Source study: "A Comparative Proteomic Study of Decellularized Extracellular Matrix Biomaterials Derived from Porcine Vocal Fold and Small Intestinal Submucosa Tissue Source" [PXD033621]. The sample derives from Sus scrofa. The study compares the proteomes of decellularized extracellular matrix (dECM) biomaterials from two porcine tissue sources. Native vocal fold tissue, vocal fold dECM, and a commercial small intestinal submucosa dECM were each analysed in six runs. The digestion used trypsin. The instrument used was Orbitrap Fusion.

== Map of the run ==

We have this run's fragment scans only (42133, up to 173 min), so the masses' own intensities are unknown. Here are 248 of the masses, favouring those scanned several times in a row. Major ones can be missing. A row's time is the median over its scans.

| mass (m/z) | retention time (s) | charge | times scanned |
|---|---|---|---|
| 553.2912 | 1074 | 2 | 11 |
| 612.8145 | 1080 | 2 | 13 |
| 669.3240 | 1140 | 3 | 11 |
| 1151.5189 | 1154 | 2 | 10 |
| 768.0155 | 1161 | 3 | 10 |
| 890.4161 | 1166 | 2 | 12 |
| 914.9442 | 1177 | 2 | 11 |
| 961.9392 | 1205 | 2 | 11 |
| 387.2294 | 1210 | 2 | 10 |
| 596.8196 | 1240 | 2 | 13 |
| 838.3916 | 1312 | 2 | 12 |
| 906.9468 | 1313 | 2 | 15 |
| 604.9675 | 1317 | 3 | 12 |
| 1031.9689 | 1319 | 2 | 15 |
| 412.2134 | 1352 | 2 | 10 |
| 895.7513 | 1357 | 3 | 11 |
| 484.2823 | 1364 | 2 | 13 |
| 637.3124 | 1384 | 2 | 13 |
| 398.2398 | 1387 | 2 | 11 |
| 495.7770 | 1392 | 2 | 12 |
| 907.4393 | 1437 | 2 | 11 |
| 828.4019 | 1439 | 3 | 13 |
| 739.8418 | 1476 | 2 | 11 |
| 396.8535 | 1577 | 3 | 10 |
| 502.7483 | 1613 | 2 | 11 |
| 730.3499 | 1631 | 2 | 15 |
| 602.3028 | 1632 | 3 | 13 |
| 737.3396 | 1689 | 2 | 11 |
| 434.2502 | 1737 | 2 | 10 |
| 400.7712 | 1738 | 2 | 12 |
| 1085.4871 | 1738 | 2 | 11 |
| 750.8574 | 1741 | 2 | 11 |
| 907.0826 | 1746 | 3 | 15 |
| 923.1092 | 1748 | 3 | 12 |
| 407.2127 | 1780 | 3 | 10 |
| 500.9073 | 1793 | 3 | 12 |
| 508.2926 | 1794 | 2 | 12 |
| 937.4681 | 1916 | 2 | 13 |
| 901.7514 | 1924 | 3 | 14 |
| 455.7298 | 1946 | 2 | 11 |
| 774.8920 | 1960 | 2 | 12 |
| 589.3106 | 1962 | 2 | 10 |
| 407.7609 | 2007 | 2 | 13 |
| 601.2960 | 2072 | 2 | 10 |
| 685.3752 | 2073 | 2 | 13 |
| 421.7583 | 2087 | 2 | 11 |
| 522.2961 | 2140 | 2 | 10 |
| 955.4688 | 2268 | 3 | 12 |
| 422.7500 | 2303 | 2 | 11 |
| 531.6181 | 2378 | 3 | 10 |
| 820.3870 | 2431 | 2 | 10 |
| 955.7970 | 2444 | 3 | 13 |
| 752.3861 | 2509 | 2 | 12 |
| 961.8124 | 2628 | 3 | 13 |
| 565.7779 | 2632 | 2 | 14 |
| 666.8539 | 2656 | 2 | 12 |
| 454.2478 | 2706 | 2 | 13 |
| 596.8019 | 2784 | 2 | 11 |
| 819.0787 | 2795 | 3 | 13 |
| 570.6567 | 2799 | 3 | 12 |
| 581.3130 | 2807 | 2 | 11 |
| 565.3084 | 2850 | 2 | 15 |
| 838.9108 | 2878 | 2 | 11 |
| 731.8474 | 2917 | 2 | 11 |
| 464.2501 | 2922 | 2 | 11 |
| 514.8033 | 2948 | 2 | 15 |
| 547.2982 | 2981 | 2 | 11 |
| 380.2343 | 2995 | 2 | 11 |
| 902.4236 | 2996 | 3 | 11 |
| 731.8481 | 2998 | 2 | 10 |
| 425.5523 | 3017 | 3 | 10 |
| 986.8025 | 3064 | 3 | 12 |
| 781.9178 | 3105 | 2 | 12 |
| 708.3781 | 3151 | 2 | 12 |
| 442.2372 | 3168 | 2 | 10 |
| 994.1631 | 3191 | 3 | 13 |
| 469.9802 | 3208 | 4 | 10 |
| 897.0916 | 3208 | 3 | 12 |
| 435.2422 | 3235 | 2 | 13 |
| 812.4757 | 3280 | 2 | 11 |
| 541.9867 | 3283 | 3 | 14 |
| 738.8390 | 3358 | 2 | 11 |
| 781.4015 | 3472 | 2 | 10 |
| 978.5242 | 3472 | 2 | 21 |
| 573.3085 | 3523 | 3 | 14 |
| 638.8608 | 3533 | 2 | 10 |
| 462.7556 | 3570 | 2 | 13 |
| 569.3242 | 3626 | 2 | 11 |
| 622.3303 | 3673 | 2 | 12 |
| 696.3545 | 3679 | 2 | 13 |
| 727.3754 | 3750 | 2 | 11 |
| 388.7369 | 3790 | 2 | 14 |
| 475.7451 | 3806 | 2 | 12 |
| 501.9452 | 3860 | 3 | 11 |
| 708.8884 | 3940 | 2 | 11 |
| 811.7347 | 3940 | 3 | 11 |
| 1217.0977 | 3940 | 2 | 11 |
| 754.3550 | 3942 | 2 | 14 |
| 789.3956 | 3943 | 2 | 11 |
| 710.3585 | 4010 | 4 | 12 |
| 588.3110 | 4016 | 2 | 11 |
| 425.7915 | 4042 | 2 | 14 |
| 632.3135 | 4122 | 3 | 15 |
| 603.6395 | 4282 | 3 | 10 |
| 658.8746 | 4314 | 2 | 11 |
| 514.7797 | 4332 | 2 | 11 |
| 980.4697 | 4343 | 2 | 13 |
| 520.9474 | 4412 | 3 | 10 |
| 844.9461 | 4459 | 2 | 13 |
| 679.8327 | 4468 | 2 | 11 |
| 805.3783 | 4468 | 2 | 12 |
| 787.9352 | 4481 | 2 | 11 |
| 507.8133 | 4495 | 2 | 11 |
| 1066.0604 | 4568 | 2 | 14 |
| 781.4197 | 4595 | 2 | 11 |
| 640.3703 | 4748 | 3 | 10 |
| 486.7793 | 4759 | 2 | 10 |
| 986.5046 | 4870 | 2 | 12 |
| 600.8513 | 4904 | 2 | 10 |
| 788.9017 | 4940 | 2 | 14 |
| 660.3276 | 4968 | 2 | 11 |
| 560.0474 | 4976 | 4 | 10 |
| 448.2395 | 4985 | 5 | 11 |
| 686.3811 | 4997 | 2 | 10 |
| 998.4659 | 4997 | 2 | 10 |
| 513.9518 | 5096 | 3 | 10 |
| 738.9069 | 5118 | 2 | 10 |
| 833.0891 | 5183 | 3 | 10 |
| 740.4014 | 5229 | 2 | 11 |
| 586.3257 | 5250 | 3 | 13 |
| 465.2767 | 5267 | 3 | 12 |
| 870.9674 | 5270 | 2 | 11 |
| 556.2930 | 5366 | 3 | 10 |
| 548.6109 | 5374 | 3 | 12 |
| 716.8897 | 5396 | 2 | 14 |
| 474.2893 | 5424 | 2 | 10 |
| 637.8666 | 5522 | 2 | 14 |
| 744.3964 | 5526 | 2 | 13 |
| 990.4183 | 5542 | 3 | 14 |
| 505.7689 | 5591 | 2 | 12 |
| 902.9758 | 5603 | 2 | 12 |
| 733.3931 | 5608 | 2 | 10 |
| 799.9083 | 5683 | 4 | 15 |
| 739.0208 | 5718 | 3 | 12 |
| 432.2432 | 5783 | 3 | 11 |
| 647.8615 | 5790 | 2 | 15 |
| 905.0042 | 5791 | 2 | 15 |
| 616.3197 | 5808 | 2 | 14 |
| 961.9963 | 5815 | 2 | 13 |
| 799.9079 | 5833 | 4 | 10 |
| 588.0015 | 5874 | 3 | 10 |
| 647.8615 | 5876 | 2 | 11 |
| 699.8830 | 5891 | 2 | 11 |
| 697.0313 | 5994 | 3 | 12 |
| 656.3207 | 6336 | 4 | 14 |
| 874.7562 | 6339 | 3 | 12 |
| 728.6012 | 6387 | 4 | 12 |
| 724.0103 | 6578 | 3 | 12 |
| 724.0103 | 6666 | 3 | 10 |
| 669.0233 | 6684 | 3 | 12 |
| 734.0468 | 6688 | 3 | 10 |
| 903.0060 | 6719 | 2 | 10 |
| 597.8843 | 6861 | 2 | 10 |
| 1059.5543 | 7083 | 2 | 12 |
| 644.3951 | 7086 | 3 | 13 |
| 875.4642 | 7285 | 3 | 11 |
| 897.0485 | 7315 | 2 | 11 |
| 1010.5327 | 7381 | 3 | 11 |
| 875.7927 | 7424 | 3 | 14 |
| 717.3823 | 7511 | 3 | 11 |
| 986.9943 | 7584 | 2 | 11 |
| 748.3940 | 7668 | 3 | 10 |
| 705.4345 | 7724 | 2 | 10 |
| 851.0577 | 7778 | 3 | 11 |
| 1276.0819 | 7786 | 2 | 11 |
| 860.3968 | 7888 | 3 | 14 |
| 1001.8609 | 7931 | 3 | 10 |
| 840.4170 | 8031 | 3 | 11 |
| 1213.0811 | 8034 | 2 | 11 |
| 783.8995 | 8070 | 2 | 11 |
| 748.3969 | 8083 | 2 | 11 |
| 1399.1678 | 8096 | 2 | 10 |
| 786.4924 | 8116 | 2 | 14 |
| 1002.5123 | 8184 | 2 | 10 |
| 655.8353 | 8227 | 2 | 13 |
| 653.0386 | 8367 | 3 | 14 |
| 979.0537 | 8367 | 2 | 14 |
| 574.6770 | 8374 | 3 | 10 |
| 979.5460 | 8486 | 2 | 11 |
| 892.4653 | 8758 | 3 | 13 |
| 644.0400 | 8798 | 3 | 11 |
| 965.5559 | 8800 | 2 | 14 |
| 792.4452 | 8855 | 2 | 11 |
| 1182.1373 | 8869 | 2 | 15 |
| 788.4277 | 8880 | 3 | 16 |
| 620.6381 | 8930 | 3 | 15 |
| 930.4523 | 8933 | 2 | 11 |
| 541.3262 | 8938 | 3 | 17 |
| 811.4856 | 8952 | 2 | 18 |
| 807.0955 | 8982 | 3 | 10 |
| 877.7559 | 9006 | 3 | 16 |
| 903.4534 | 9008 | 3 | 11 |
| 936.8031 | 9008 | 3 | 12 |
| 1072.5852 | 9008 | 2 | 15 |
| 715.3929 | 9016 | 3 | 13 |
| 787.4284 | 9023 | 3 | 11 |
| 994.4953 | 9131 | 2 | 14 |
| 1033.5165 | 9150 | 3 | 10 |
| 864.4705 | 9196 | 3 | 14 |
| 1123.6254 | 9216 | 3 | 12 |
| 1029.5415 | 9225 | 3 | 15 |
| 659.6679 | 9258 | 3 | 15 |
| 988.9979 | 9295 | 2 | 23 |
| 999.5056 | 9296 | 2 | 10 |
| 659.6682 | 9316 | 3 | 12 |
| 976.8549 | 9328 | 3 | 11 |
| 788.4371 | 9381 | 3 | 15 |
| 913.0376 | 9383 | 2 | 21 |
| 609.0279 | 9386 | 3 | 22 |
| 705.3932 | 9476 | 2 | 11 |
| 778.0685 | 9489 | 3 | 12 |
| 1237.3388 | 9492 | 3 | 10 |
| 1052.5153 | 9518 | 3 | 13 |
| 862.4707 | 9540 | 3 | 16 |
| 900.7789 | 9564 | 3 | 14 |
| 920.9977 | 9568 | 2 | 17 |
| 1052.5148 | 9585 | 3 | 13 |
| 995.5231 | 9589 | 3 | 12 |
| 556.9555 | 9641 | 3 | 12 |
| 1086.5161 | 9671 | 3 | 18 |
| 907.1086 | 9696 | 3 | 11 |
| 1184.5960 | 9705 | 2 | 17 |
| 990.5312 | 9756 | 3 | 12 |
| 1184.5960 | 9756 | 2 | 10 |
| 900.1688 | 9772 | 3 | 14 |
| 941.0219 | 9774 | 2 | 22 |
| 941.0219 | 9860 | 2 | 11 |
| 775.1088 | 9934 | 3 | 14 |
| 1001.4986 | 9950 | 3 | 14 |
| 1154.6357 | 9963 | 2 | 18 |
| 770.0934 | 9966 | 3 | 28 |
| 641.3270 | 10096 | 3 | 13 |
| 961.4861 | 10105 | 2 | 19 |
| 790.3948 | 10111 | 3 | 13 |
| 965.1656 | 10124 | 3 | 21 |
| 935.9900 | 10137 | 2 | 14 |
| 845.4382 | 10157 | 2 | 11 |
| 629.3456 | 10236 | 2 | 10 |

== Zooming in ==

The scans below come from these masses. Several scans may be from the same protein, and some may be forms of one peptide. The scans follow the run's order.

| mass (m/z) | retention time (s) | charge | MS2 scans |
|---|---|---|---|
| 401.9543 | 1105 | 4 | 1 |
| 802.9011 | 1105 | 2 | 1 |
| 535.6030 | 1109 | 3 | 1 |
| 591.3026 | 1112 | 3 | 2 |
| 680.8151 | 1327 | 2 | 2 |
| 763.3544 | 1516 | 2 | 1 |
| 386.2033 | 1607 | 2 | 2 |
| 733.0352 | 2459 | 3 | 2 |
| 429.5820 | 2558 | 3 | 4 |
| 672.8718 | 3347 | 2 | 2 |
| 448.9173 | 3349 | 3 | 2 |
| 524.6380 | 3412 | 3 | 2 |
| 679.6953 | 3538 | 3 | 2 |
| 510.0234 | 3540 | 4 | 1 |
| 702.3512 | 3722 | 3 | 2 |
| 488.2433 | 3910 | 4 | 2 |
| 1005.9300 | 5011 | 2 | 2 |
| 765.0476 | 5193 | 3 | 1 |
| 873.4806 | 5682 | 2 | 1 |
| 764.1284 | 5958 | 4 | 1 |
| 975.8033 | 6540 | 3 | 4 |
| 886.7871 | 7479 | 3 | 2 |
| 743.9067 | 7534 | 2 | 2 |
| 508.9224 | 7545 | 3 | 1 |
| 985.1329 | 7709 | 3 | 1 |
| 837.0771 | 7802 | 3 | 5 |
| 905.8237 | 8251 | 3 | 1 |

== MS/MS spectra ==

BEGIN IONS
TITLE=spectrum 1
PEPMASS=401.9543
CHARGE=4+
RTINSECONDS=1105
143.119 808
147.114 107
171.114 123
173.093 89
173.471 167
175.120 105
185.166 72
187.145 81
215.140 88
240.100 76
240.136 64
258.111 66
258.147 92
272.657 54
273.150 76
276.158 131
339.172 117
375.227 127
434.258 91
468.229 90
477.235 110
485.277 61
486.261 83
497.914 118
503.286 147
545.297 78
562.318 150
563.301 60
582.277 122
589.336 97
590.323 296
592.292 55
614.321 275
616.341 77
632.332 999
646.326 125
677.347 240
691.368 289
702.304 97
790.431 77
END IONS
Shortlist:
1) IAEKDEEIDQMKR, 0.99
Protein: Myosin-4 (MYH4, Q9TV62)
Assigned peaks: {"175.12": "y1", "273.15": "y4-NH3^2", "434.26": "y3", "497.91": "y12^3", "545.30": "y4-NH3", "562.32": "y4", "582.28": "y9^2", "646.33": "y10^2", "677.35": "y5", "790.43": "y6"}

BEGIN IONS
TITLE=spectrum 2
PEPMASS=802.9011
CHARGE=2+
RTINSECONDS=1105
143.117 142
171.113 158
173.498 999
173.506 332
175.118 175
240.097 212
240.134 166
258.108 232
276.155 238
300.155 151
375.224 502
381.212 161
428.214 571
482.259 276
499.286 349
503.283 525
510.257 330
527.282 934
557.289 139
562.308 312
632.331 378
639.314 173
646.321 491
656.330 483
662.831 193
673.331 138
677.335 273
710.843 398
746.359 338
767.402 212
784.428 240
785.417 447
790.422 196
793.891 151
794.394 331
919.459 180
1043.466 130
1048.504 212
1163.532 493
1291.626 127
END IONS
The same neutral mass as scan 1, at another charge and at about the same time. The peaks in common include that scan's y1, y4, y5, y6 and y10^2.
Shortlist:
1) IAEKDEEIDQMKR, 0.99
Protein: Myosin-4 (MYH4, Q9TV62)
Assigned peaks: {"175.12": "y1", "557.29": "b5", "562.31": "y4", "646.32": "y10^2", "677.34": "y5", "710.84": "y11^2", "746.36": "y12^2", "790.42": "y6", "793.89": "p-H2O^2", "794.39": "p-NH3^2", "919.46": "y7", "1048.50": "y8", "1163.53": "y9", "1291.63": "y10"}

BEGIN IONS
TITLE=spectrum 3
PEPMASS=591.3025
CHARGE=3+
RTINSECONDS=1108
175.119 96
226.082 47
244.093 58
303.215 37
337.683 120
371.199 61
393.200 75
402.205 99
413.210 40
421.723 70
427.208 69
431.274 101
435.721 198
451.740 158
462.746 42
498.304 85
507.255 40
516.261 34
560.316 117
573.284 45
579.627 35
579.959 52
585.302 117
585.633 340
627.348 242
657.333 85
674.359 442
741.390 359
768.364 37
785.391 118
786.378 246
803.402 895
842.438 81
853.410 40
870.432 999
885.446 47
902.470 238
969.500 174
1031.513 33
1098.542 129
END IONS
Shortlist:
1) VRELENEVENEQKR, 0.99
Protein: Myosin-4 (MYH4, Q9TV62)
Assigned peaks: {"175.12": "y1", "226.08": "int. EN-H2O", "244.09": "int. EN", "303.22": "y2", "337.68": "y5^2", "371.20": "b6^2", "393.20": "y6-H2O^2", "402.21": "y6^2", "427.21": "b7-NH3^2", "431.27": "y3", "435.72": "b7^2", "451.74": "y7^2", "498.30": "b4", "507.26": "y8-H2O^2", "516.26": "y8^2", "560.32": "y4", "573.28": "y9^2", "585.30": "p-H2O^3", "585.63": "p-NH3^3", "627.35": "b5", "657.33": "y5-NH3", "674.36": "y5", "741.39": "b6", "785.39": "y6-H2O", "786.38": "y6-NH3", "803.40": "y6", "842.44": "a7", "853.41": "b7-NH3", "870.43": "b7", "885.45": "y7-NH3", "902.47": "y7", "969.50": "b8", "1031.51": "y8", "1098.54": "b9"}

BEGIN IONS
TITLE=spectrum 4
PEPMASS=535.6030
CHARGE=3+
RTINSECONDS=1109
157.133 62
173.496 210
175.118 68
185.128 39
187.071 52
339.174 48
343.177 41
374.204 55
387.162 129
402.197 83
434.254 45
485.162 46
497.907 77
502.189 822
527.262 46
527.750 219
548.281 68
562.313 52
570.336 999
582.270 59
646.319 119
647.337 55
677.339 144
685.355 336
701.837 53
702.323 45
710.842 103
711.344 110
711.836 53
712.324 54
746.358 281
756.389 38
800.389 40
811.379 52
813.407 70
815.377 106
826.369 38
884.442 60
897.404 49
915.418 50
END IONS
Same neutral mass as scan 2, in a different charge state and at about the same time. Shared peaks include scan 2's y1, y4, y5, y10^2, y11^2 and y12^2.
Shortlist:
1) IAEKDEEIDQMKR, 0.99
Protein: Myosin-4 (MYH4, Q9TV62)
Assigned peaks: {"157.13": "a2", "175.12": "y1", "185.13": "b2", "339.17": "y5^2", "434.25": "y3", "497.91": "y12^3", "562.31": "y4", "582.27": "y9^2", "646.32": "y10^2", "677.34": "y5", "701.84": "y11-H2O^2", "702.32": "y11-NH3^2", "710.84": "y11^2", "711.34": "y11^2 iso1", "746.36": "y12^2", "815.38": "b7"}

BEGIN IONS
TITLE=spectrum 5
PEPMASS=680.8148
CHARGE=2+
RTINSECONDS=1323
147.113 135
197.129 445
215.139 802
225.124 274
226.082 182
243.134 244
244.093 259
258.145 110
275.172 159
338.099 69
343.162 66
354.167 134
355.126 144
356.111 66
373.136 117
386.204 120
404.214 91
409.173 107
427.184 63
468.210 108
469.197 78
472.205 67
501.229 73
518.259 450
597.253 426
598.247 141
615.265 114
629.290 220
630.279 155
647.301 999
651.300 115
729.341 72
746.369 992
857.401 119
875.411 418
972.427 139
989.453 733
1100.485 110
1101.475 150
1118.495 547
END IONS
Shortlist:
1) ELENEVENEQK, 0.99
Protein: Myosin-4 (MYH4, Q9TV62)
Assigned peaks: {"147.11": "y1", "215.14": "a2", "225.12": "b2-H2O", "226.08": "int. EN-H2O", "243.13": "b2", "244.09": "int. EN", "258.15": "y2-NH3", "275.17": "y2", "343.16": "int. NEV", "354.17": "b3-H2O", "355.13": "int. ENE-H2O", "373.14": "int. ENE", "386.20": "y3-H2O", "404.21": "y3", "468.21": "b4-H2O", "469.20": "b4-NH3", "472.21": "int. ENEV", "501.23": "y4-NH3", "518.26": "y4", "597.25": "b5-H2O", "615.27": "b5", "629.29": "y5-H2O", "630.28": "y5-NH3", "647.30": "y5", "729.34": "y6-NH3", "746.37": "y6", "857.40": "y7-H2O", "875.41": "y7", "972.43": "y8-NH3", "989.45": "y8", "1100.49": "y9-H2O", "1101.48": "y9-NH3", "1118.50": "y9"}

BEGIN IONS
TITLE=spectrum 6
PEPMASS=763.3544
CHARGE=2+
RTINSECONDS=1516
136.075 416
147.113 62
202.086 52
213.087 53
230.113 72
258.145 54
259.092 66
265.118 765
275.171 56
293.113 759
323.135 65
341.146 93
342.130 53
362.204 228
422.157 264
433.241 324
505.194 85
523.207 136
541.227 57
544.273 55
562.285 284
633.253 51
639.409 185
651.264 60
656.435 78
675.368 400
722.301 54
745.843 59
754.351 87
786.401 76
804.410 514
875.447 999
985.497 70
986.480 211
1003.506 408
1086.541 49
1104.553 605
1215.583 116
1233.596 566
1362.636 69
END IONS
Shortlist:
1) YEETQAELEASQK, 0.99
Protein: Myosin-4 (MYH4, Q9TV62)
Assigned peaks: {"136.08": "imm. Y", "147.11": "y1", "230.11": "int. TQ", "258.15": "y2-NH3", "259.09": "int. EE", "265.12": "a2", "275.17": "y2", "293.11": "b2", "362.20": "y3", "422.16": "b3", "433.24": "y4", "505.19": "b4-H2O", "523.21": "b4", "544.27": "y5-H2O", "562.29": "y5", "633.25": "b5-H2O", "651.26": "b5", "675.37": "y6", "722.30": "b6", "754.35": "p-H2O^2", "786.40": "y7-H2O", "804.41": "y7", "875.45": "y8", "985.50": "y9-H2O", "986.48": "y9-NH3", "1003.51": "y9", "1086.54": "y10-H2O", "1104.55": "y10", "1215.58": "y11-H2O", "1233.60": "y11", "1362.64": "y12"}

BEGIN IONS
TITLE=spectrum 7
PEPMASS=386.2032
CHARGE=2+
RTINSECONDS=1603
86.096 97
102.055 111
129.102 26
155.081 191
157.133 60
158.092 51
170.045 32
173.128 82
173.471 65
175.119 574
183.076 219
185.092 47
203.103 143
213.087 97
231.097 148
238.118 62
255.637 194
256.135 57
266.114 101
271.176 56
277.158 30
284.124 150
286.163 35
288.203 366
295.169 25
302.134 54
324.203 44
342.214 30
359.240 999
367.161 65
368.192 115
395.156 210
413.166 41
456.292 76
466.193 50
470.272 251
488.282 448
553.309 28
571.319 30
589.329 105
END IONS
Shortlist:
1) (pyro)-QATEAIR, 0.90
Protein: Myosin-4 (MYH4, Q9TV62)
Assigned peaks: {"86.10": "imm. L/I", "102.06": "imm. E", "155.08": "a2", "158.09": "y1-NH3", "175.12": "y1", "183.08": "b2", "203.10": "int. TE-CO", "213.09": "int. TE-H2O", "231.10": "int. TE", "266.11": "b3-H2O", "271.18": "y2-NH3", "284.12": "b3", "286.16": "y5-H2O^2", "288.20": "y2", "295.17": "y5^2", "302.13": "int. ATE", "342.21": "y3-NH3", "359.24": "y3", "395.16": "b4-H2O", "413.17": "b4", "466.19": "b5-H2O", "470.27": "y4-H2O", "488.28": "y4", "571.32": "y5-H2O", "589.33": "y5"}

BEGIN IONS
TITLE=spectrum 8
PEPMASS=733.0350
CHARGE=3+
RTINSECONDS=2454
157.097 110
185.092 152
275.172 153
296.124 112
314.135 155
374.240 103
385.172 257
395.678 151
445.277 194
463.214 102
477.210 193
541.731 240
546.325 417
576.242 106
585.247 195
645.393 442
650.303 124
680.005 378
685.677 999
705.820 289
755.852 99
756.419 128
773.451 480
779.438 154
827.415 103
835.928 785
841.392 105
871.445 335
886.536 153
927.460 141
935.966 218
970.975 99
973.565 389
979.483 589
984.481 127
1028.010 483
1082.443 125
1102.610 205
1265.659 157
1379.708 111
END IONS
Shortlist:
1) AAPSEAPGHNYESLQVTAVQK, 0.99
Protein: Delta(3,5)-Delta(2,4)-dienoyl-CoA isomerase, mitochondrial (A0A8D1XL17)
Assigned peaks: {"157.10": "int. PS-CO", "185.09": "int. PS", "275.17": "y2", "296.12": "int. PSE-H2O", "314.14": "int. PSE", "374.24": "y3", "385.17": "int. APSE", "445.28": "y4", "546.33": "y5", "645.39": "y6", "685.68": "y19^3", "756.42": "y7-NH3", "773.45": "y7", "827.42": "y15-NH3^2", "835.93": "y15^2", "871.45": "y16^2", "886.54": "y8", "927.46": "y17-NH3^2", "935.97": "y17^2", "970.98": "y18-NH3^2", "973.57": "y9", "979.48": "y18^2", "1028.01": "y19^2", "1102.61": "y10", "1379.71": "y12"}

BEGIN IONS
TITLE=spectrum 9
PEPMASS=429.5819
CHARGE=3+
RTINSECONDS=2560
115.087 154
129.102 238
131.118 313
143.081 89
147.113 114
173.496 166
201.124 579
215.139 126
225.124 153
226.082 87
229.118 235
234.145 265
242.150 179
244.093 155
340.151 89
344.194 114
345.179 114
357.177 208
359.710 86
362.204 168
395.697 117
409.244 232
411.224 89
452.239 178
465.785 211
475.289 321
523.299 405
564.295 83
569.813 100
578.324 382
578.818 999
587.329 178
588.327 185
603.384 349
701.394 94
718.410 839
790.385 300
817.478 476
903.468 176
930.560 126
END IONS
Shortlist:
1) LQDLVDKLQSK, 0.99
Protein: Myosin-4 (MYH4, Q9TV62)
Assigned peaks: {"129.10": "y1-H2O", "147.11": "y1", "201.12": "int. DL-CO", "225.12": "b2-NH3", "229.12": "int. DL", "234.15": "y2", "242.15": "b2", "244.09": "int. QD", "340.15": "b3-NH3", "344.19": "y3-H2O", "345.18": "y3-NH3", "357.18": "b3", "359.71": "y6^2", "362.20": "y3", "409.24": "y7^2", "465.79": "y8^2", "475.29": "y4", "523.30": "y9^2", "578.32": "y10-H2O^2", "578.82": "y10-NH3^2", "587.33": "y10^2", "603.38": "y5", "718.41": "y6", "817.48": "y7", "930.56": "y8"}

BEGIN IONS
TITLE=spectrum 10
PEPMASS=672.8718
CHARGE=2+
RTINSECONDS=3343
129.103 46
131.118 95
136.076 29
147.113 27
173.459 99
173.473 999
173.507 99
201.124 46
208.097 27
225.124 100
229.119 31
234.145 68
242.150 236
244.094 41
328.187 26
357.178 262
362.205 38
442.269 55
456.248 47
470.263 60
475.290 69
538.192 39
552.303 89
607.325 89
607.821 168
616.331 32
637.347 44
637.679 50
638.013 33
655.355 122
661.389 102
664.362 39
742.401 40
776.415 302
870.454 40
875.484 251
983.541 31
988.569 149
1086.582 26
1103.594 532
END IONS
Compared with scan 9, this peptide measures about 58.01 Da heavier. The peaks in common include that scan's b2, b3, y1, y2, y3 and y4. Moved by the same mass, divided by the ion's charge: scan 9's y5 to 661.39, y6 to 776.42, y7 to 875.48, y8 to 988.57, y9^2 to 552.30.
Shortlist:
1) LQDLVDK(cm)LQSK, 0.75
Protein: Myosin-4 (MYH4, Q9TV62), if the peptide is right
Assigned peaks: {"129.10": "y1-H2O", "147.11": "y1", "201.12": "int. DL-CO", "225.12": "b2-NH3", "229.12": "int. DL", "234.15": "y2", "242.15": "b2", "244.09": "int. QD", "328.19": "int. DLV", "357.18": "b3", "362.21": "y3", "442.27": "a4", "456.25": "int. QDLV", "470.26": "b4", "475.29": "y4", "552.30": "y9^2", "607.33": "y10-H2O^2", "607.82": "y10-NH3^2", "616.33": "y10^2", "661.39": "y5", "664.36": "p-NH3^2", "776.42": "y6", "870.45": "b7", "875.48": "y7", "983.54": "b8", "988.57": "y8", "1103.59": "y9"}

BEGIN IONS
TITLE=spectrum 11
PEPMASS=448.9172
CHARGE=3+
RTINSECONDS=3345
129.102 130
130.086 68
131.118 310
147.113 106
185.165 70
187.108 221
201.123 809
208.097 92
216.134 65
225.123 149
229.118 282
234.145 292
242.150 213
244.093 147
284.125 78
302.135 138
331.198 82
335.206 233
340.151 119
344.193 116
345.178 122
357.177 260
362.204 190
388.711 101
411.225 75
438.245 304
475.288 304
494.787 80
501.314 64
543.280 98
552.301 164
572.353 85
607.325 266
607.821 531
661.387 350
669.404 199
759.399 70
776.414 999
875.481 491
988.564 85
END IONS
Compared with scan 9, this peptide measures about 58.01 Da heavier. Recurring here: scan 9's b2, b3, y1, y2, y3 and y4. Moved by the same mass, divided by the ion's charge: that scan's y5 to 661.39, y6 to 776.41, y6^2 to 388.71, y7 to 875.48, y7^2 to 438.25.
Shortlist:
1) LQDLVDK(cm)LQSK, 0.75
Protein: Myosin-4 (MYH4, Q9TV62), if the peptide is right
Assigned peaks: {"129.10": "y1-H2O", "130.09": "y1-NH3", "147.11": "y1", "201.12": "int. DL-CO", "216.13": "y2-H2O", "225.12": "b2-NH3", "229.12": "int. DL", "234.15": "y2", "242.15": "b2", "244.09": "int. QD", "302.14": "int. DK(cm)", "331.20": "y5^2", "340.15": "b3-NH3", "344.19": "y3-H2O", "345.18": "y3-NH3", "357.18": "b3", "362.20": "y3", "388.71": "y6^2", "411.23": "y10^3", "438.25": "y7^2", "475.29": "y4", "494.79": "y8^2", "543.28": "int. DK(cm)LQ", "552.30": "y9^2", "607.33": "y10-H2O^2", "607.82": "y10-NH3^2", "661.39": "y5", "776.41": "y6", "875.48": "y7", "988.56": "y8"}

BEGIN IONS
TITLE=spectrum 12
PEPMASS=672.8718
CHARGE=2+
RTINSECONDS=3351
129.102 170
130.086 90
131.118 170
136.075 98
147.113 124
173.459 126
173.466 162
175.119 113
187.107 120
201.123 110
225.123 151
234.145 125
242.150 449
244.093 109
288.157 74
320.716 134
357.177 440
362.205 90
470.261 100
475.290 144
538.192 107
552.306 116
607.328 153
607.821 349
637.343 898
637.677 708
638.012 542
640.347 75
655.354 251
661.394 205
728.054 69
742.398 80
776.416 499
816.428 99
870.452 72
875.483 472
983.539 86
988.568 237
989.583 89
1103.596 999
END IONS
Against scan 9, this peptide measures about 58.01 Da heavier. Shared peaks include that scan's b2, b3, y1, y2, y3 and y4. Shifted by that mass, divided by the ion's charge: scan 9's y5 to 661.39, y6 to 776.42, y7 to 875.48, y8 to 988.57, y9^2 to 552.31.
Shortlist:
1) LQDLVDK(cm)LQSK, 0.75
Protein: Myosin-4 (MYH4, Q9TV62), if the peptide is right
Assigned peaks: {"129.10": "y1-H2O", "130.09": "y1-NH3", "147.11": "y1", "225.12": "b2-NH3", "234.15": "y2", "242.15": "b2", "244.09": "int. QD", "357.18": "b3", "362.21": "y3", "470.26": "b4", "475.29": "y4", "552.31": "y9^2", "607.33": "y10-H2O^2", "607.82": "y10-NH3^2", "661.39": "y5", "776.42": "y6", "870.45": "b7", "875.48": "y7", "983.54": "b8", "988.57": "y8", "1103.60": "y9"}

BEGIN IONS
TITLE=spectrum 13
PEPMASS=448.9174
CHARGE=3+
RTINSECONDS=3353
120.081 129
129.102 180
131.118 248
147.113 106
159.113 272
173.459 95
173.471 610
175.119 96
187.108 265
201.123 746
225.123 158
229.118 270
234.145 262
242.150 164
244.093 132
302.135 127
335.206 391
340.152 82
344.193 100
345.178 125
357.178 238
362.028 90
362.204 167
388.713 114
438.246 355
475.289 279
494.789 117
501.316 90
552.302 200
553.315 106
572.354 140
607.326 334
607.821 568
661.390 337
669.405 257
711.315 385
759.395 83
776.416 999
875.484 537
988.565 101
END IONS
Compared with scan 9, the neutral mass is about 58.01 Da heavier. Shared peaks include scan 9's b2, b3, y1, y2, y3 and y4. Moved by the same mass, divided by the ion's charge: that scan's y5 to 661.39, y6 to 776.42, y6^2 to 388.71, y7 to 875.48, y7^2 to 438.25.
Shortlist:
1) LQDLVDK(cm)LQSK, 0.75
Protein: Myosin-4 (MYH4, Q9TV62), if the peptide is right
Assigned peaks: {"129.10": "y1-H2O", "147.11": "y1", "201.12": "int. DL-CO", "225.12": "b2-NH3", "229.12": "int. DL", "234.15": "y2", "242.15": "b2", "244.09": "int. QD", "302.14": "int. DK(cm)", "340.15": "b3-NH3", "344.19": "y3-H2O", "345.18": "y3-NH3", "357.18": "b3", "362.20": "y3", "388.71": "y6^2", "438.25": "y7^2", "475.29": "y4", "494.79": "y8^2", "552.30": "y9^2", "607.33": "y10-H2O^2", "607.82": "y10-NH3^2", "661.39": "y5", "759.40": "y6-NH3", "776.42": "y6", "875.48": "y7", "988.57": "y8"}

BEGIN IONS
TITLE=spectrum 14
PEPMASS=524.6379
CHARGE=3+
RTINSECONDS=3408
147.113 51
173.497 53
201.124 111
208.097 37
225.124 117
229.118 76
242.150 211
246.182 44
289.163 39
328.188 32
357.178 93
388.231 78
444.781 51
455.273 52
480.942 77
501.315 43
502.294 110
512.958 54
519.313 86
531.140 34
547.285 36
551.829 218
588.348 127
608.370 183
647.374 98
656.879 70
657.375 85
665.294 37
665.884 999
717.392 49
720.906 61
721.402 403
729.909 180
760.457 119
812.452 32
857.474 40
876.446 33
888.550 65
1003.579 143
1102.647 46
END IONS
Relative to scan 9, this peptide measures about 285.17 Da heavier. Shared peaks include scan 9's b2, b3 and y1. Shifted by that mass: scan 9's y2 to 519.31 (y4 here), y3 to 647.37 (y5 here), y4 to 760.46 (y6 here), y5 to 888.55 (y7 here), y6 to 1003.58 (y8 here).
Shortlist:
1) LQDLVDKLQSK(cm)VK, 0.75
Protein: Myosin-4 (MYH4, Q9TV62), if the peptide is right
Assigned peaks: {"147.11": "y1", "201.12": "int. DL-CO", "225.12": "b2-NH3", "229.12": "int. DL", "242.15": "b2", "246.18": "y2", "328.19": "int. DLV", "357.18": "b3", "444.78": "y7^2", "502.29": "y8^2", "519.31": "y4", "551.83": "y9^2", "608.37": "y10^2", "647.37": "y5", "656.88": "y11-H2O^2", "657.38": "y11-NH3^2", "665.88": "y11^2", "720.91": "y12-H2O^2", "721.40": "y12-NH3^2", "729.91": "y12^2", "760.46": "y6", "812.45": "b7", "888.55": "y7", "1003.58": "y8", "1102.65": "y9"}

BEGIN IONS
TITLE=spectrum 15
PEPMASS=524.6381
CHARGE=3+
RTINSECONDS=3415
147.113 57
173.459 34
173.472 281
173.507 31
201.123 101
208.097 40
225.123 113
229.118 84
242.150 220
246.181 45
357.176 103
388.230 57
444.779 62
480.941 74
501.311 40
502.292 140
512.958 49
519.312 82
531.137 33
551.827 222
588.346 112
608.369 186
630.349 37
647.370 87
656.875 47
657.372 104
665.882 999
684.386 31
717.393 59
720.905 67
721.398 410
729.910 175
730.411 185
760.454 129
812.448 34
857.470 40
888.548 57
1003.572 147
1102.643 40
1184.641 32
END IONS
Compared with scan 9, this peptide measures about 285.17 Da heavier. Shared peaks include that scan's b2, b3 and y1. Moved by the same mass: scan 9's y2 to 519.31 (y4 here), y3 to 647.37 (y5 here), y4 to 760.45 (y6 here), y5 to 888.55 (y7 here), y6 to 1003.57 (y8 here).
Shortlist:
1) LQDLVDKLQSK(cm)VK, 0.75
Protein: Myosin-4 (MYH4, Q9TV62), if the peptide is right
Assigned peaks: {"147.11": "y1", "201.12": "int. DL-CO", "225.12": "b2-NH3", "229.12": "int. DL", "242.15": "b2", "246.18": "y2", "357.18": "b3", "444.78": "y7^2", "502.29": "y8^2", "519.31": "y4", "551.83": "y9^2", "608.37": "y10^2", "630.35": "y5-NH3", "647.37": "y5", "656.88": "y11-H2O^2", "657.37": "y11-NH3^2", "665.88": "y11^2", "720.91": "y12-H2O^2", "721.40": "y12-NH3^2", "729.91": "y12^2", "730.41": "y12^2 iso1", "760.45": "y6", "812.45": "b7", "888.55": "y7", "1003.57": "y8", "1102.64": "y9"}

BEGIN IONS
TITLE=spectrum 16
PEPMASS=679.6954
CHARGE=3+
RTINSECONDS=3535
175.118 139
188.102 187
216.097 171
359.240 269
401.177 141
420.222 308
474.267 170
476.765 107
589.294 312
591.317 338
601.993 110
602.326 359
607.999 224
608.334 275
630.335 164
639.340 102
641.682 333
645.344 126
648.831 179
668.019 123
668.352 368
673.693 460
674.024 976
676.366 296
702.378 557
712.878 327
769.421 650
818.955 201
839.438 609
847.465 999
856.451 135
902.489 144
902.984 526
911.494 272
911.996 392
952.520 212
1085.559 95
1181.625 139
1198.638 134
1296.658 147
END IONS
Shortlist:
1) NTQGVLKDTQLHLDDAIR, 0.99
Protein: Myosin-4 (MYH4, Q9TV62)
Assigned peaks: {"175.12": "y1", "188.10": "a2", "216.10": "b2", "359.24": "y3", "401.18": "b4", "420.22": "y7^2", "474.27": "y4", "476.77": "y8^2", "589.29": "y5", "591.32": "y10^2", "608.00": "y16^3", "608.33": "y16^3 iso1", "641.68": "y17^3", "648.83": "y11^2", "668.35": "b12^2", "673.69": "p-H2O^3", "674.02": "p-NH3^3", "702.38": "y6", "712.88": "y12^2", "769.42": "y13^2", "818.96": "y14^2", "839.44": "y7", "847.47": "y15^2", "856.45": "b8", "902.49": "y16-H2O^2", "902.98": "y16-NH3^2", "911.49": "y16^2", "912.00": "y16^2 iso1", "952.52": "y8", "1085.56": "b10", "1181.63": "y10", "1198.64": "b11", "1296.66": "y11"}

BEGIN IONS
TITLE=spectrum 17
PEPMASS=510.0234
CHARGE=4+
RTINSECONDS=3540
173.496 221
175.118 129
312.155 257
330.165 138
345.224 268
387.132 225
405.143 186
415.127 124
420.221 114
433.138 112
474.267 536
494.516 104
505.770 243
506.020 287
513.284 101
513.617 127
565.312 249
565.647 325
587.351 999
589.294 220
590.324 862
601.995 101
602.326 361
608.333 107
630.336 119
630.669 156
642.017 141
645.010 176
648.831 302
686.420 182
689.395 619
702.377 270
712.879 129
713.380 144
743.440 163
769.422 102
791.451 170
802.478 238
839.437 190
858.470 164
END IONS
Same neutral mass as scan 16, in a different charge state and at about the same time. The peaks in common include scan 16's y4, y5, y6, y7, y7^2, y11^2, y12^2 and y13^2.
Shortlist:
1) NTQGVLKDTQLHLDDAIR, 0.99
Protein: Myosin-4 (MYH4, Q9TV62)
Assigned peaks: {"175.12": "y1", "420.22": "y7^2", "474.27": "y4", "505.77": "p-NH3^4", "506.02": "p-NH3^4 iso1", "513.28": "y13^3", "513.62": "y13^3 iso1", "565.31": "y15^3", "565.65": "y15^3 iso1", "589.29": "y5", "648.83": "y11^2", "702.38": "y6", "712.88": "y12^2", "713.38": "y12^2 iso1", "769.42": "y13^2", "839.44": "y7"}

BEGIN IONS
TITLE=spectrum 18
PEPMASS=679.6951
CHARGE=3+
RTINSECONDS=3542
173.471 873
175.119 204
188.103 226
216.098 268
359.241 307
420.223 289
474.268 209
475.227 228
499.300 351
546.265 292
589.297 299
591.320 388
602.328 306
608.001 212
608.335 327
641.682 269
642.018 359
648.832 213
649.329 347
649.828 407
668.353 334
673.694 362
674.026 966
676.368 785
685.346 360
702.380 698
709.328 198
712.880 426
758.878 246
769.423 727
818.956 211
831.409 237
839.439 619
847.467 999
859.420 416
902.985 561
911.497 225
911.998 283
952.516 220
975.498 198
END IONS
The same precursor as scan 16 and at about the same time. Recurring here: that scan's y11^2, y12^2, y13^2, y14^2, y15^2, y16^2, y16^3 and y17^3.
Shortlist:
1) NTQGVLKDTQLHLDDAIR, 0.99
Protein: Myosin-4 (MYH4, Q9TV62)
Assigned peaks: {"175.12": "y1", "188.10": "a2", "216.10": "b2", "359.24": "y3", "420.22": "y7^2", "474.27": "y4", "589.30": "y5", "591.32": "y10^2", "608.00": "y16^3", "608.34": "y16^3 iso1", "641.68": "y17^3", "642.02": "y17^3 iso1", "648.83": "y11^2", "668.35": "b12^2", "673.69": "p-H2O^3", "674.03": "p-NH3^3", "702.38": "y6", "712.88": "y12^2", "769.42": "y13^2", "818.96": "y14^2", "831.41": "b15-NH3^2", "839.44": "y7", "847.47": "y15^2", "902.99": "y16-NH3^2", "911.50": "y16^2", "912.00": "y16^2 iso1", "952.52": "y8"}

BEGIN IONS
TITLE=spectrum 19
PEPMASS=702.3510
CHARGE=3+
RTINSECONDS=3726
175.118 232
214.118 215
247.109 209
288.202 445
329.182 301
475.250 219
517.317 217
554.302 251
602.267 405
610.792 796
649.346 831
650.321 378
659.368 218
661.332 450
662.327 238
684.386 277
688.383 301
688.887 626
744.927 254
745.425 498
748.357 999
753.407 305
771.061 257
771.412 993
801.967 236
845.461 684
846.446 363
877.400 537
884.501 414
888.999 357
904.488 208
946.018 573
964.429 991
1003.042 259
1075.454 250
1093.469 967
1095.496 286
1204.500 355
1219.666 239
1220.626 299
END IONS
Shortlist:
1) LKAELESLQESESWQEAK, 0.99
Protein: Parotid secretory protein (A0A4X1T1Z0)
Assigned peaks: {"329.18": "y3-H2O", "475.25": "y4", "602.27": "y10-H2O^2", "661.33": "y5", "684.39": "b6", "748.36": "y6", "753.41": "b7-H2O", "771.41": "b7", "877.40": "y7", "884.50": "b8", "964.43": "y8", "1075.45": "y9-H2O", "1093.47": "y9", "1204.50": "y10-NH3"}

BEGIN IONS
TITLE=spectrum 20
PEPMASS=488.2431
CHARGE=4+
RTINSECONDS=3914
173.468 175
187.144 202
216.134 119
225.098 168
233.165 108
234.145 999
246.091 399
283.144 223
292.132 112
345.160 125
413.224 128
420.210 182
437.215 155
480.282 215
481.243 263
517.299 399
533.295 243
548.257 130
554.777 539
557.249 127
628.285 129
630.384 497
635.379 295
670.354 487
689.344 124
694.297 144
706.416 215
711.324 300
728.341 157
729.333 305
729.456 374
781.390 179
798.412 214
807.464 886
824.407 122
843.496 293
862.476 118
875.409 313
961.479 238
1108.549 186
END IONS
Shortlist:
1) ANSHFATIFYQHLADSK, 0.99
Protein: Antithrombin-III (A0A8D1U2U1)
Assigned peaks: {"216.13": "y2-H2O", "225.10": "int. SH", "234.15": "y2", "292.13": "int. YQ", "420.21": "y4", "437.22": "int. HLAD", "481.24": "y8^2", "533.30": "y5", "554.78": "y9^2", "557.25": "b5", "628.29": "b6", "670.35": "y6", "711.32": "b7-H2O", "729.33": "b7", "781.39": "y7-NH3", "798.41": "y7", "824.41": "b8-H2O", "961.48": "y8", "1108.55": "y9"}

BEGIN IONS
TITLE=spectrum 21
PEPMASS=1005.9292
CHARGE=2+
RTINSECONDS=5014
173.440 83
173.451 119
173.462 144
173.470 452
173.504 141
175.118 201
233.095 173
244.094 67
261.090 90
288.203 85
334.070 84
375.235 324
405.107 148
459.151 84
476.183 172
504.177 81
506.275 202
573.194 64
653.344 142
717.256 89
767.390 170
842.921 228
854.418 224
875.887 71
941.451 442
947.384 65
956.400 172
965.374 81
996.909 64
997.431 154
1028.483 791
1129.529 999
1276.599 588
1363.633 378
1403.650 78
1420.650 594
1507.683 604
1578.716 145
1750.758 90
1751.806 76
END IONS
Shortlist: none found

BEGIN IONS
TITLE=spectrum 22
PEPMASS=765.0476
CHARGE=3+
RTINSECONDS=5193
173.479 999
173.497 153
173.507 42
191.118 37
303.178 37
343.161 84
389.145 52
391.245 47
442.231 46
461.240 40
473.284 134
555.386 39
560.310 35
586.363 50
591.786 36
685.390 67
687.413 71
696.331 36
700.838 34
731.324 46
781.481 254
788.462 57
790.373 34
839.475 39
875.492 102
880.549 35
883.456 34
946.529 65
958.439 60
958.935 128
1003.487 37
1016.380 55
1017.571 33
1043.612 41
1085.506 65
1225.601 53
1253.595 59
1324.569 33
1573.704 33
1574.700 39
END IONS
Shortlist:
1) AFLEVNEEGSEAAASTTIGIAGR, 0.90
Protein: Antithrombin-III (A0A8D1U2U1)
Assigned peaks: {"191.12": "a2", "303.18": "y3", "461.24": "b4", "473.28": "y5", "560.31": "b5", "586.36": "y6", "687.41": "y7", "788.46": "y8", "875.49": "y9", "946.53": "y10", "1017.57": "y11"}

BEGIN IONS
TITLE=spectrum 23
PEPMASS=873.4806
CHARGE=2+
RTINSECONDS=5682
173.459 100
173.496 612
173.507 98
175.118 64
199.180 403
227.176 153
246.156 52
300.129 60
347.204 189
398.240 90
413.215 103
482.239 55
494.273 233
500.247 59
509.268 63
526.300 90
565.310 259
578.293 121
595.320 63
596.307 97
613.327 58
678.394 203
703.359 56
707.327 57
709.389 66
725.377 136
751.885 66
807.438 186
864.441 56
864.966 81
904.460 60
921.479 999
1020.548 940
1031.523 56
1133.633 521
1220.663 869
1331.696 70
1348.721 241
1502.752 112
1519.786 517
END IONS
Shortlist:
1) IIGNQSLVNELAFTAR, 0.99
Protein: Delta(3,5)-Delta(2,4)-dienoyl-CoA isomerase, mitochondrial (A0A8D1XL17)
Assigned peaks: {"175.12": "y1", "199.18": "a2", "227.18": "b2", "246.16": "y2", "300.13": "int. GNQ", "347.20": "y3", "398.24": "b4", "413.22": "int. IGNQ", "494.27": "y4", "509.27": "b5-NH3", "526.30": "b5", "565.31": "y5", "595.32": "b6-H2O", "596.31": "b6-NH3", "613.33": "b6", "678.39": "y6", "709.39": "b7-NH3", "751.89": "y14-NH3^2", "807.44": "y7", "864.97": "p-NH3^2", "904.46": "y8-NH3", "921.48": "y8", "1020.55": "y9", "1133.63": "y10", "1220.66": "y11", "1331.70": "y12-NH3", "1348.72": "y12", "1502.75": "y14-NH3", "1519.79": "y14"}

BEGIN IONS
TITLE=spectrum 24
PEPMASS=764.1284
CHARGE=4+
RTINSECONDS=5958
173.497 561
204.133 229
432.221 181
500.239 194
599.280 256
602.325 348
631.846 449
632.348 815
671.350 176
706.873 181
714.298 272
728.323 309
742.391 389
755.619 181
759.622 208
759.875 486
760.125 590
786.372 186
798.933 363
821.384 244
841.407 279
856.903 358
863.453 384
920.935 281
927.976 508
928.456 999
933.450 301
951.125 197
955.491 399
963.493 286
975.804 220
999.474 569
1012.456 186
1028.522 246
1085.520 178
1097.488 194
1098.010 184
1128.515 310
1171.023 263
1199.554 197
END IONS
Shortlist:
1) KQIEQEKSELQAALEEAEASLEHEEGK, 0.99
Protein: Myosin-4 (MYH4, Q9TV62)
Assigned peaks: {"204.13": "y2", "500.24": "y9^2", "599.28": "y5", "671.35": "b11^2", "706.87": "b12^2", "728.32": "y6", "742.39": "b13^2", "759.62": "p-H2O^4", "759.88": "p-NH3^4", "760.13": "p-NH3^4 iso1", "798.93": "b14^2", "821.38": "y15^2", "841.41": "y7", "856.90": "y16^2", "863.45": "b15^2", "920.94": "y17^2", "927.98": "b16^2", "963.49": "b17^2", "975.80": "y26^3", "999.47": "y9", "1085.52": "y20^2", "1128.52": "y10", "1199.55": "y11"}

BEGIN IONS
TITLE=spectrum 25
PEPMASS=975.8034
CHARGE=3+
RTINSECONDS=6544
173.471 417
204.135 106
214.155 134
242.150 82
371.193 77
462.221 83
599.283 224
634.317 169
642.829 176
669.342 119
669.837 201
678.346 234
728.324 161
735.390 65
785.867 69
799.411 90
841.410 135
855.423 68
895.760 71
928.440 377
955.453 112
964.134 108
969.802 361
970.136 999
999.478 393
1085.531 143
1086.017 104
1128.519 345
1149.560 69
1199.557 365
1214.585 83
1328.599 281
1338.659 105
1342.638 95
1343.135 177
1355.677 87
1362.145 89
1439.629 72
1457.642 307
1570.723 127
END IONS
Compared with scan 24, this peptide measures about 128.10 Da lighter. Recurring here: that scan's y2, y5, y6, y7, y9, y10 and y11. Shifted by that mass, divided by the ion's charge: scan 24's b12^2 to 642.83 (b11^2 here), b13^2 to 678.35 (b12^2 here), b15^2 to 799.41 (b14^2 here).
Shortlist:
1) QIEQEKSELQAALEEAEASLEHEEGK, 0.99
Protein: Myosin-4 (MYH4, Q9TV62)
Assigned peaks: {"204.14": "y2", "214.16": "a2", "242.15": "b2", "371.19": "b3", "462.22": "y4", "599.28": "y5", "634.32": "b11-NH3^2", "642.83": "b11^2", "669.34": "b12-H2O^2", "669.84": "b12-NH3^2", "678.35": "b12^2", "728.32": "y6", "785.87": "y14^2", "799.41": "b14^2", "841.41": "y7", "855.42": "b15-NH3^2", "928.44": "y8", "969.80": "p-H2O^3", "970.14": "p-NH3^3", "999.48": "y9", "1128.52": "y10", "1149.56": "y21^2", "1199.56": "y11", "1328.60": "y12", "1338.66": "b12-NH3", "1342.64": "y24^2", "1343.14": "y24^2 iso1", "1355.68": "b12", "1439.63": "y13-H2O", "1457.64": "y13", "1570.72": "y14"}

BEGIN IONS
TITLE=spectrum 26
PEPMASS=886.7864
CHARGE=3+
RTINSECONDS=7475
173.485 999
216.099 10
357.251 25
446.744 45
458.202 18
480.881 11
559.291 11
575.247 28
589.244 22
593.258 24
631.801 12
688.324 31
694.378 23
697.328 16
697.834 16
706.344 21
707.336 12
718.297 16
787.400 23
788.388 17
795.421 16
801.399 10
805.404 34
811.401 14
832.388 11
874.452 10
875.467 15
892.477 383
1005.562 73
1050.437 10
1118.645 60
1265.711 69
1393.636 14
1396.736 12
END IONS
Shortlist:
1) ESVNYLVSQQNMFLIPTSYSPLK, 0.99
Protein: Protein NipSnap homolog 3A isoform 1 (A0A480TU09)
Assigned peaks: {"216.10": "int. SQ", "357.25": "y3", "446.74": "y8^2", "458.20": "int. SQQN", "575.25": "b5-H2O", "593.26": "b5", "688.32": "b6-H2O", "694.38": "y6", "706.34": "b6", "787.40": "b7-H2O", "788.39": "b7-NH3", "795.42": "y7", "805.40": "b7", "874.45": "y8-H2O", "875.47": "y8-NH3", "892.48": "y8", "1005.56": "y9", "1118.65": "y10", "1265.71": "y11", "1393.64": "b12", "1396.74": "y12"}

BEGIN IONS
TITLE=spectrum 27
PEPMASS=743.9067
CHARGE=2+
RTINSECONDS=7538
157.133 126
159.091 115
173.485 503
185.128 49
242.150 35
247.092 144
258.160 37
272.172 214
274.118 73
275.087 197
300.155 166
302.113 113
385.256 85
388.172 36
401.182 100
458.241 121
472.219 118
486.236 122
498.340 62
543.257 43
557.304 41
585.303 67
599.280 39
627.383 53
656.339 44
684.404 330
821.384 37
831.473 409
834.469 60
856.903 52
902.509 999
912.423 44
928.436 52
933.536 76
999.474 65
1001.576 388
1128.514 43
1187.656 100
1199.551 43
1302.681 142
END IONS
Shortlist:
1) AIDWVAFGEIIPR, 0.99
Protein: ATP synthase peripheral stalk subunit d, mitochondrial (ATP5PD, A0A8D0MU98)
Assigned peaks: {"157.13": "a2", "159.09": "imm. W", "185.13": "b2", "272.17": "y2", "274.12": "int. DW-CO", "300.16": "b3", "302.11": "int. DW", "385.26": "y3", "401.18": "int. DWV", "458.24": "a4", "472.22": "int. DWVA", "486.24": "b4", "498.34": "y4", "585.30": "b5", "627.38": "y5", "656.34": "b6", "684.40": "y6", "831.47": "y7", "902.51": "y8", "1001.58": "y9", "1187.66": "y10", "1302.68": "y11"}

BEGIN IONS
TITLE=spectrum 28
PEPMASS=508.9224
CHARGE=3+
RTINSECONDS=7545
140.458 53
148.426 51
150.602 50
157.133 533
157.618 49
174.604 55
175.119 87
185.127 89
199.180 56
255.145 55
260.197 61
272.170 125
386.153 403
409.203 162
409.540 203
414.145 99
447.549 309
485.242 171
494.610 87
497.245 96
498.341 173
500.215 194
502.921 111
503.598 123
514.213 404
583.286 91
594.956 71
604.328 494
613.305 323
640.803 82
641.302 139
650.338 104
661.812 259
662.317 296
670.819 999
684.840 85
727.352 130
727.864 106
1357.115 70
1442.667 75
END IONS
Compared with scan 27, the neutral mass is about 37.95 Da heavier. Recurring here: that scan's b2, y2 and y4.
Shortlist:
1) AIDWVAFGEIIPR with a calcium ion in place of two protons (+37.947 Da) (unlocalised), 0.90
Protein: ATP synthase peripheral stalk subunit d, mitochondrial (ATP5PD, A0A8D0MU98)
Assigned peaks: {"157.13": "a2", "175.12": "y1", "185.13": "b2", "255.15": "y2-NH3", "272.17": "y2", "409.20": "y10^3", "409.54": "y10^3 iso1", "447.55": "y11^3", "485.24": "y12^3", "498.34": "y4", "502.92": "p-H2O^3", "613.31": "y10^2", "661.81": "y11-H2O^2", "662.32": "y11-NH3^2", "670.82": "y11^2", "727.35": "y12^2"}

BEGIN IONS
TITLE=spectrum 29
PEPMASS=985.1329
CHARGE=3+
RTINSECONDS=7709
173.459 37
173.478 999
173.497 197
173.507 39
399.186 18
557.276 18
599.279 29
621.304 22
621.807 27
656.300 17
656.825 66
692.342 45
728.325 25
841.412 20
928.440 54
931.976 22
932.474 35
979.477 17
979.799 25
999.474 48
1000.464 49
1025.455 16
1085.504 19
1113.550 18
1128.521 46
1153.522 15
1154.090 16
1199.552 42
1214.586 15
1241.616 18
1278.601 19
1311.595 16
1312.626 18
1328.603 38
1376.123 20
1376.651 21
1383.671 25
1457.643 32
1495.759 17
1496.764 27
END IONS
Against scan 25, this peptide measures about 27.99 Da heavier. The peaks in common include that scan's y6, y7, y8, y9, y10, y11, y12 and y13. Shifted by that mass, divided by the ion's charge: scan 25's b3 to 399.19, b11^2 to 656.83, b12 to 1383.67, b12^2 to 692.34.
Shortlist:
1) (fo)-QIEQEKSELQAALEEAEASLEHEEGK, 0.90
Protein: Myosin-4 (MYH4, Q9TV62)
Assigned peaks: {"399.19": "b3", "557.28": "b9^2", "599.28": "y5", "621.30": "b10^2", "621.81": "b10^2 iso1", "656.30": "b5", "656.83": "b11^2", "692.34": "b12^2", "728.33": "y6", "841.41": "y7", "928.44": "y8", "979.48": "p-NH3^3", "999.47": "y9", "1000.46": "b8", "1085.50": "y20^2", "1113.55": "b9", "1128.52": "y10", "1199.55": "y11", "1241.62": "b10", "1311.60": "y12-NH3", "1312.63": "b11", "1328.60": "y12", "1383.67": "b12", "1457.64": "y13", "1496.76": "b13"}

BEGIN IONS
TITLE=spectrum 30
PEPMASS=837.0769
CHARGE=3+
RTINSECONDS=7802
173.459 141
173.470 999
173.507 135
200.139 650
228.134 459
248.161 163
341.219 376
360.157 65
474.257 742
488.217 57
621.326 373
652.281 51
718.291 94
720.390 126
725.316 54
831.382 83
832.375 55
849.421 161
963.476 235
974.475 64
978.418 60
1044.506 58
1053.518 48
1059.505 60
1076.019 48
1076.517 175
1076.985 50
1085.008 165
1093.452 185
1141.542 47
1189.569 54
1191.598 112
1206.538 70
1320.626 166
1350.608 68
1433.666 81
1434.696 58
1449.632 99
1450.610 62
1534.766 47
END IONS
Shortlist:
1) NIIPFDQM(ox)TIEDLNEVFPETK, 0.99
Protein: ATP synthase peripheral stalk subunit d, mitochondrial (ATP5PD, A0A8D0MU98)
Assigned peaks: {"200.14": "a2", "228.13": "b2", "248.16": "y2", "341.22": "b3", "360.16": "int. PFD", "474.26": "y4", "488.22": "int. PFDQ", "621.33": "y5", "720.39": "y6", "963.48": "y8", "1076.52": "b9", "1085.01": "y18^2", "1141.54": "y19^2", "1191.60": "y10", "1320.63": "y11", "1433.67": "b12", "1534.77": "y13"}

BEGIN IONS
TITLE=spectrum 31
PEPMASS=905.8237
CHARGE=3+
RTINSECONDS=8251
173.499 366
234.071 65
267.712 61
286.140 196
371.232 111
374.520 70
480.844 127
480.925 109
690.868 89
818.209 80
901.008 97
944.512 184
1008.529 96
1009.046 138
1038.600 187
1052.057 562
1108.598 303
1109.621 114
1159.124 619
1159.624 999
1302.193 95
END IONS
Shortlist:
1) IDGITLSQSLAIIEYLEETRPTPR, 0.90
Protein: maleylacetoacetate isomerase (GSTZ1, A0A8D1MYG3)
Assigned peaks: {"286.14": "b3", "944.51": "y16^2", "1052.06": "y18^2", "1108.60": "y19^2", "1159.12": "y20^2", "1159.62": "y20^2 iso1"}

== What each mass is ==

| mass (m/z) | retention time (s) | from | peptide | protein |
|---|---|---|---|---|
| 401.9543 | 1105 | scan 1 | IAEKDEEIDQMKR | MYH4 |
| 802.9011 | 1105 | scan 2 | IAEKDEEIDQMKR | MYH4 |
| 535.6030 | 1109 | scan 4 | IAEKDEEIDQMKR | MYH4 |
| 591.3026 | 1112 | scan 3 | VRELENEVENEQKR | MYH4 |
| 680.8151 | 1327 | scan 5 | ELENEVENEQK | MYH4 |
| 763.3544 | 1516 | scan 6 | YEETQAELEASQK | MYH4 |
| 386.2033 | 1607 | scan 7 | (pyro)-QATEAIR | MYH4 |
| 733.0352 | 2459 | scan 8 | AAPSEAPGHNYESLQVTAVQK | Delta(3,5)-Delta(2,4)-dienoyl-CoA isomerase, mitochondrial (A0A8D1XL17) |
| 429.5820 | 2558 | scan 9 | LQDLVDKLQSK | MYH4 |
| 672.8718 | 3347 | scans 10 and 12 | LQDLVDK(cm)LQSK (uncertain) | MYH4, if the peptide is right |
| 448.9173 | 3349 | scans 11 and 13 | LQDLVDK(cm)LQSK (uncertain) | MYH4, if the peptide is right |
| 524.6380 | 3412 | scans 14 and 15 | LQDLVDKLQSK(cm)VK (uncertain) | MYH4, if the peptide is right |
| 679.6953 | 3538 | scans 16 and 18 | NTQGVLKDTQLHLDDAIR | MYH4 |
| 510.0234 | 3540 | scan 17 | NTQGVLKDTQLHLDDAIR | MYH4 |
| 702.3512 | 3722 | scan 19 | LKAELESLQESESWQEAK | Parotid secretory protein (A0A4X1T1Z0) |
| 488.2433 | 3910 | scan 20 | ANSHFATIFYQHLADSK | Antithrombin-III (A0A8D1U2U1) |
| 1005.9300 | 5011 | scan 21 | unknown | - |
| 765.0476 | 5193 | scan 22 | AFLEVNEEGSEAAASTTIGIAGR | Antithrombin-III (A0A8D1U2U1) |
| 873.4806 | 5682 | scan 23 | IIGNQSLVNELAFTAR | Delta(3,5)-Delta(2,4)-dienoyl-CoA isomerase, mitochondrial (A0A8D1XL17) |
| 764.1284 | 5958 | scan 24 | KQIEQEKSELQAALEEAEASLEHEEGK | MYH4 |
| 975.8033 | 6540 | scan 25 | QIEQEKSELQAALEEAEASLEHEEGK | MYH4 |
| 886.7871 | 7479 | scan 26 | ESVNYLVSQQNMFLIPTSYSPLK | Protein NipSnap homolog 3A isoform 1 (A0A480TU09) |
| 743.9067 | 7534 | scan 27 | AIDWVAFGEIIPR | ATP5PD |
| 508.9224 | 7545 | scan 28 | AIDWVAFGEIIPR with a calcium ion in place of two protons (+37.947 Da) (unlocalised) | ATP5PD |
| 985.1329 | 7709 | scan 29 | (fo)-QIEQEKSELQAALEEAEASLEHEEGK | MYH4 |
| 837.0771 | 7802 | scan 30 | NIIPFDQM(ox)TIEDLNEVFPETK | ATP5PD |
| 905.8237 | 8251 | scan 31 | IDGITLSQSLAIIEYLEETRPTPR | GSTZ1 |

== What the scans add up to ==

- Scans 1, 2, 3, 4, 5, 6, 7, 9, 16, 17, 18, 24, 25 and 29: 9 peptides of Myosin-4 (MYH4, Q9TV62). These scans cover residues 1462-1474, 1533-1559, 1578-1590, 1637-1643, 1647-1664, 1821-1834 and 1866-1876 of its 1937 residues. Scans 10, 11, 12, 13, 14 and 15 may belong here too.
- Scans 8 and 23: 2 peptides of Delta(3,5)-Delta(2,4)-dienoyl-CoA isomerase, mitochondrial (A0A8D1XL17). These scans cover residues 85-105 and 256-271 of its 369 residues.
- Scans 20 and 22: 2 peptides of Antithrombin-III (A0A8D1U2U1). These scans cover residues 96-112 and 413-435 of its 472 residues.
- Scans 27, 28 and 30: 2 peptides of ATP synthase peripheral stalk subunit d, mitochondrial (ATP5PD, A0A8D0MU98). These scans cover residues 20-32 and 134-154 of its 171 residues.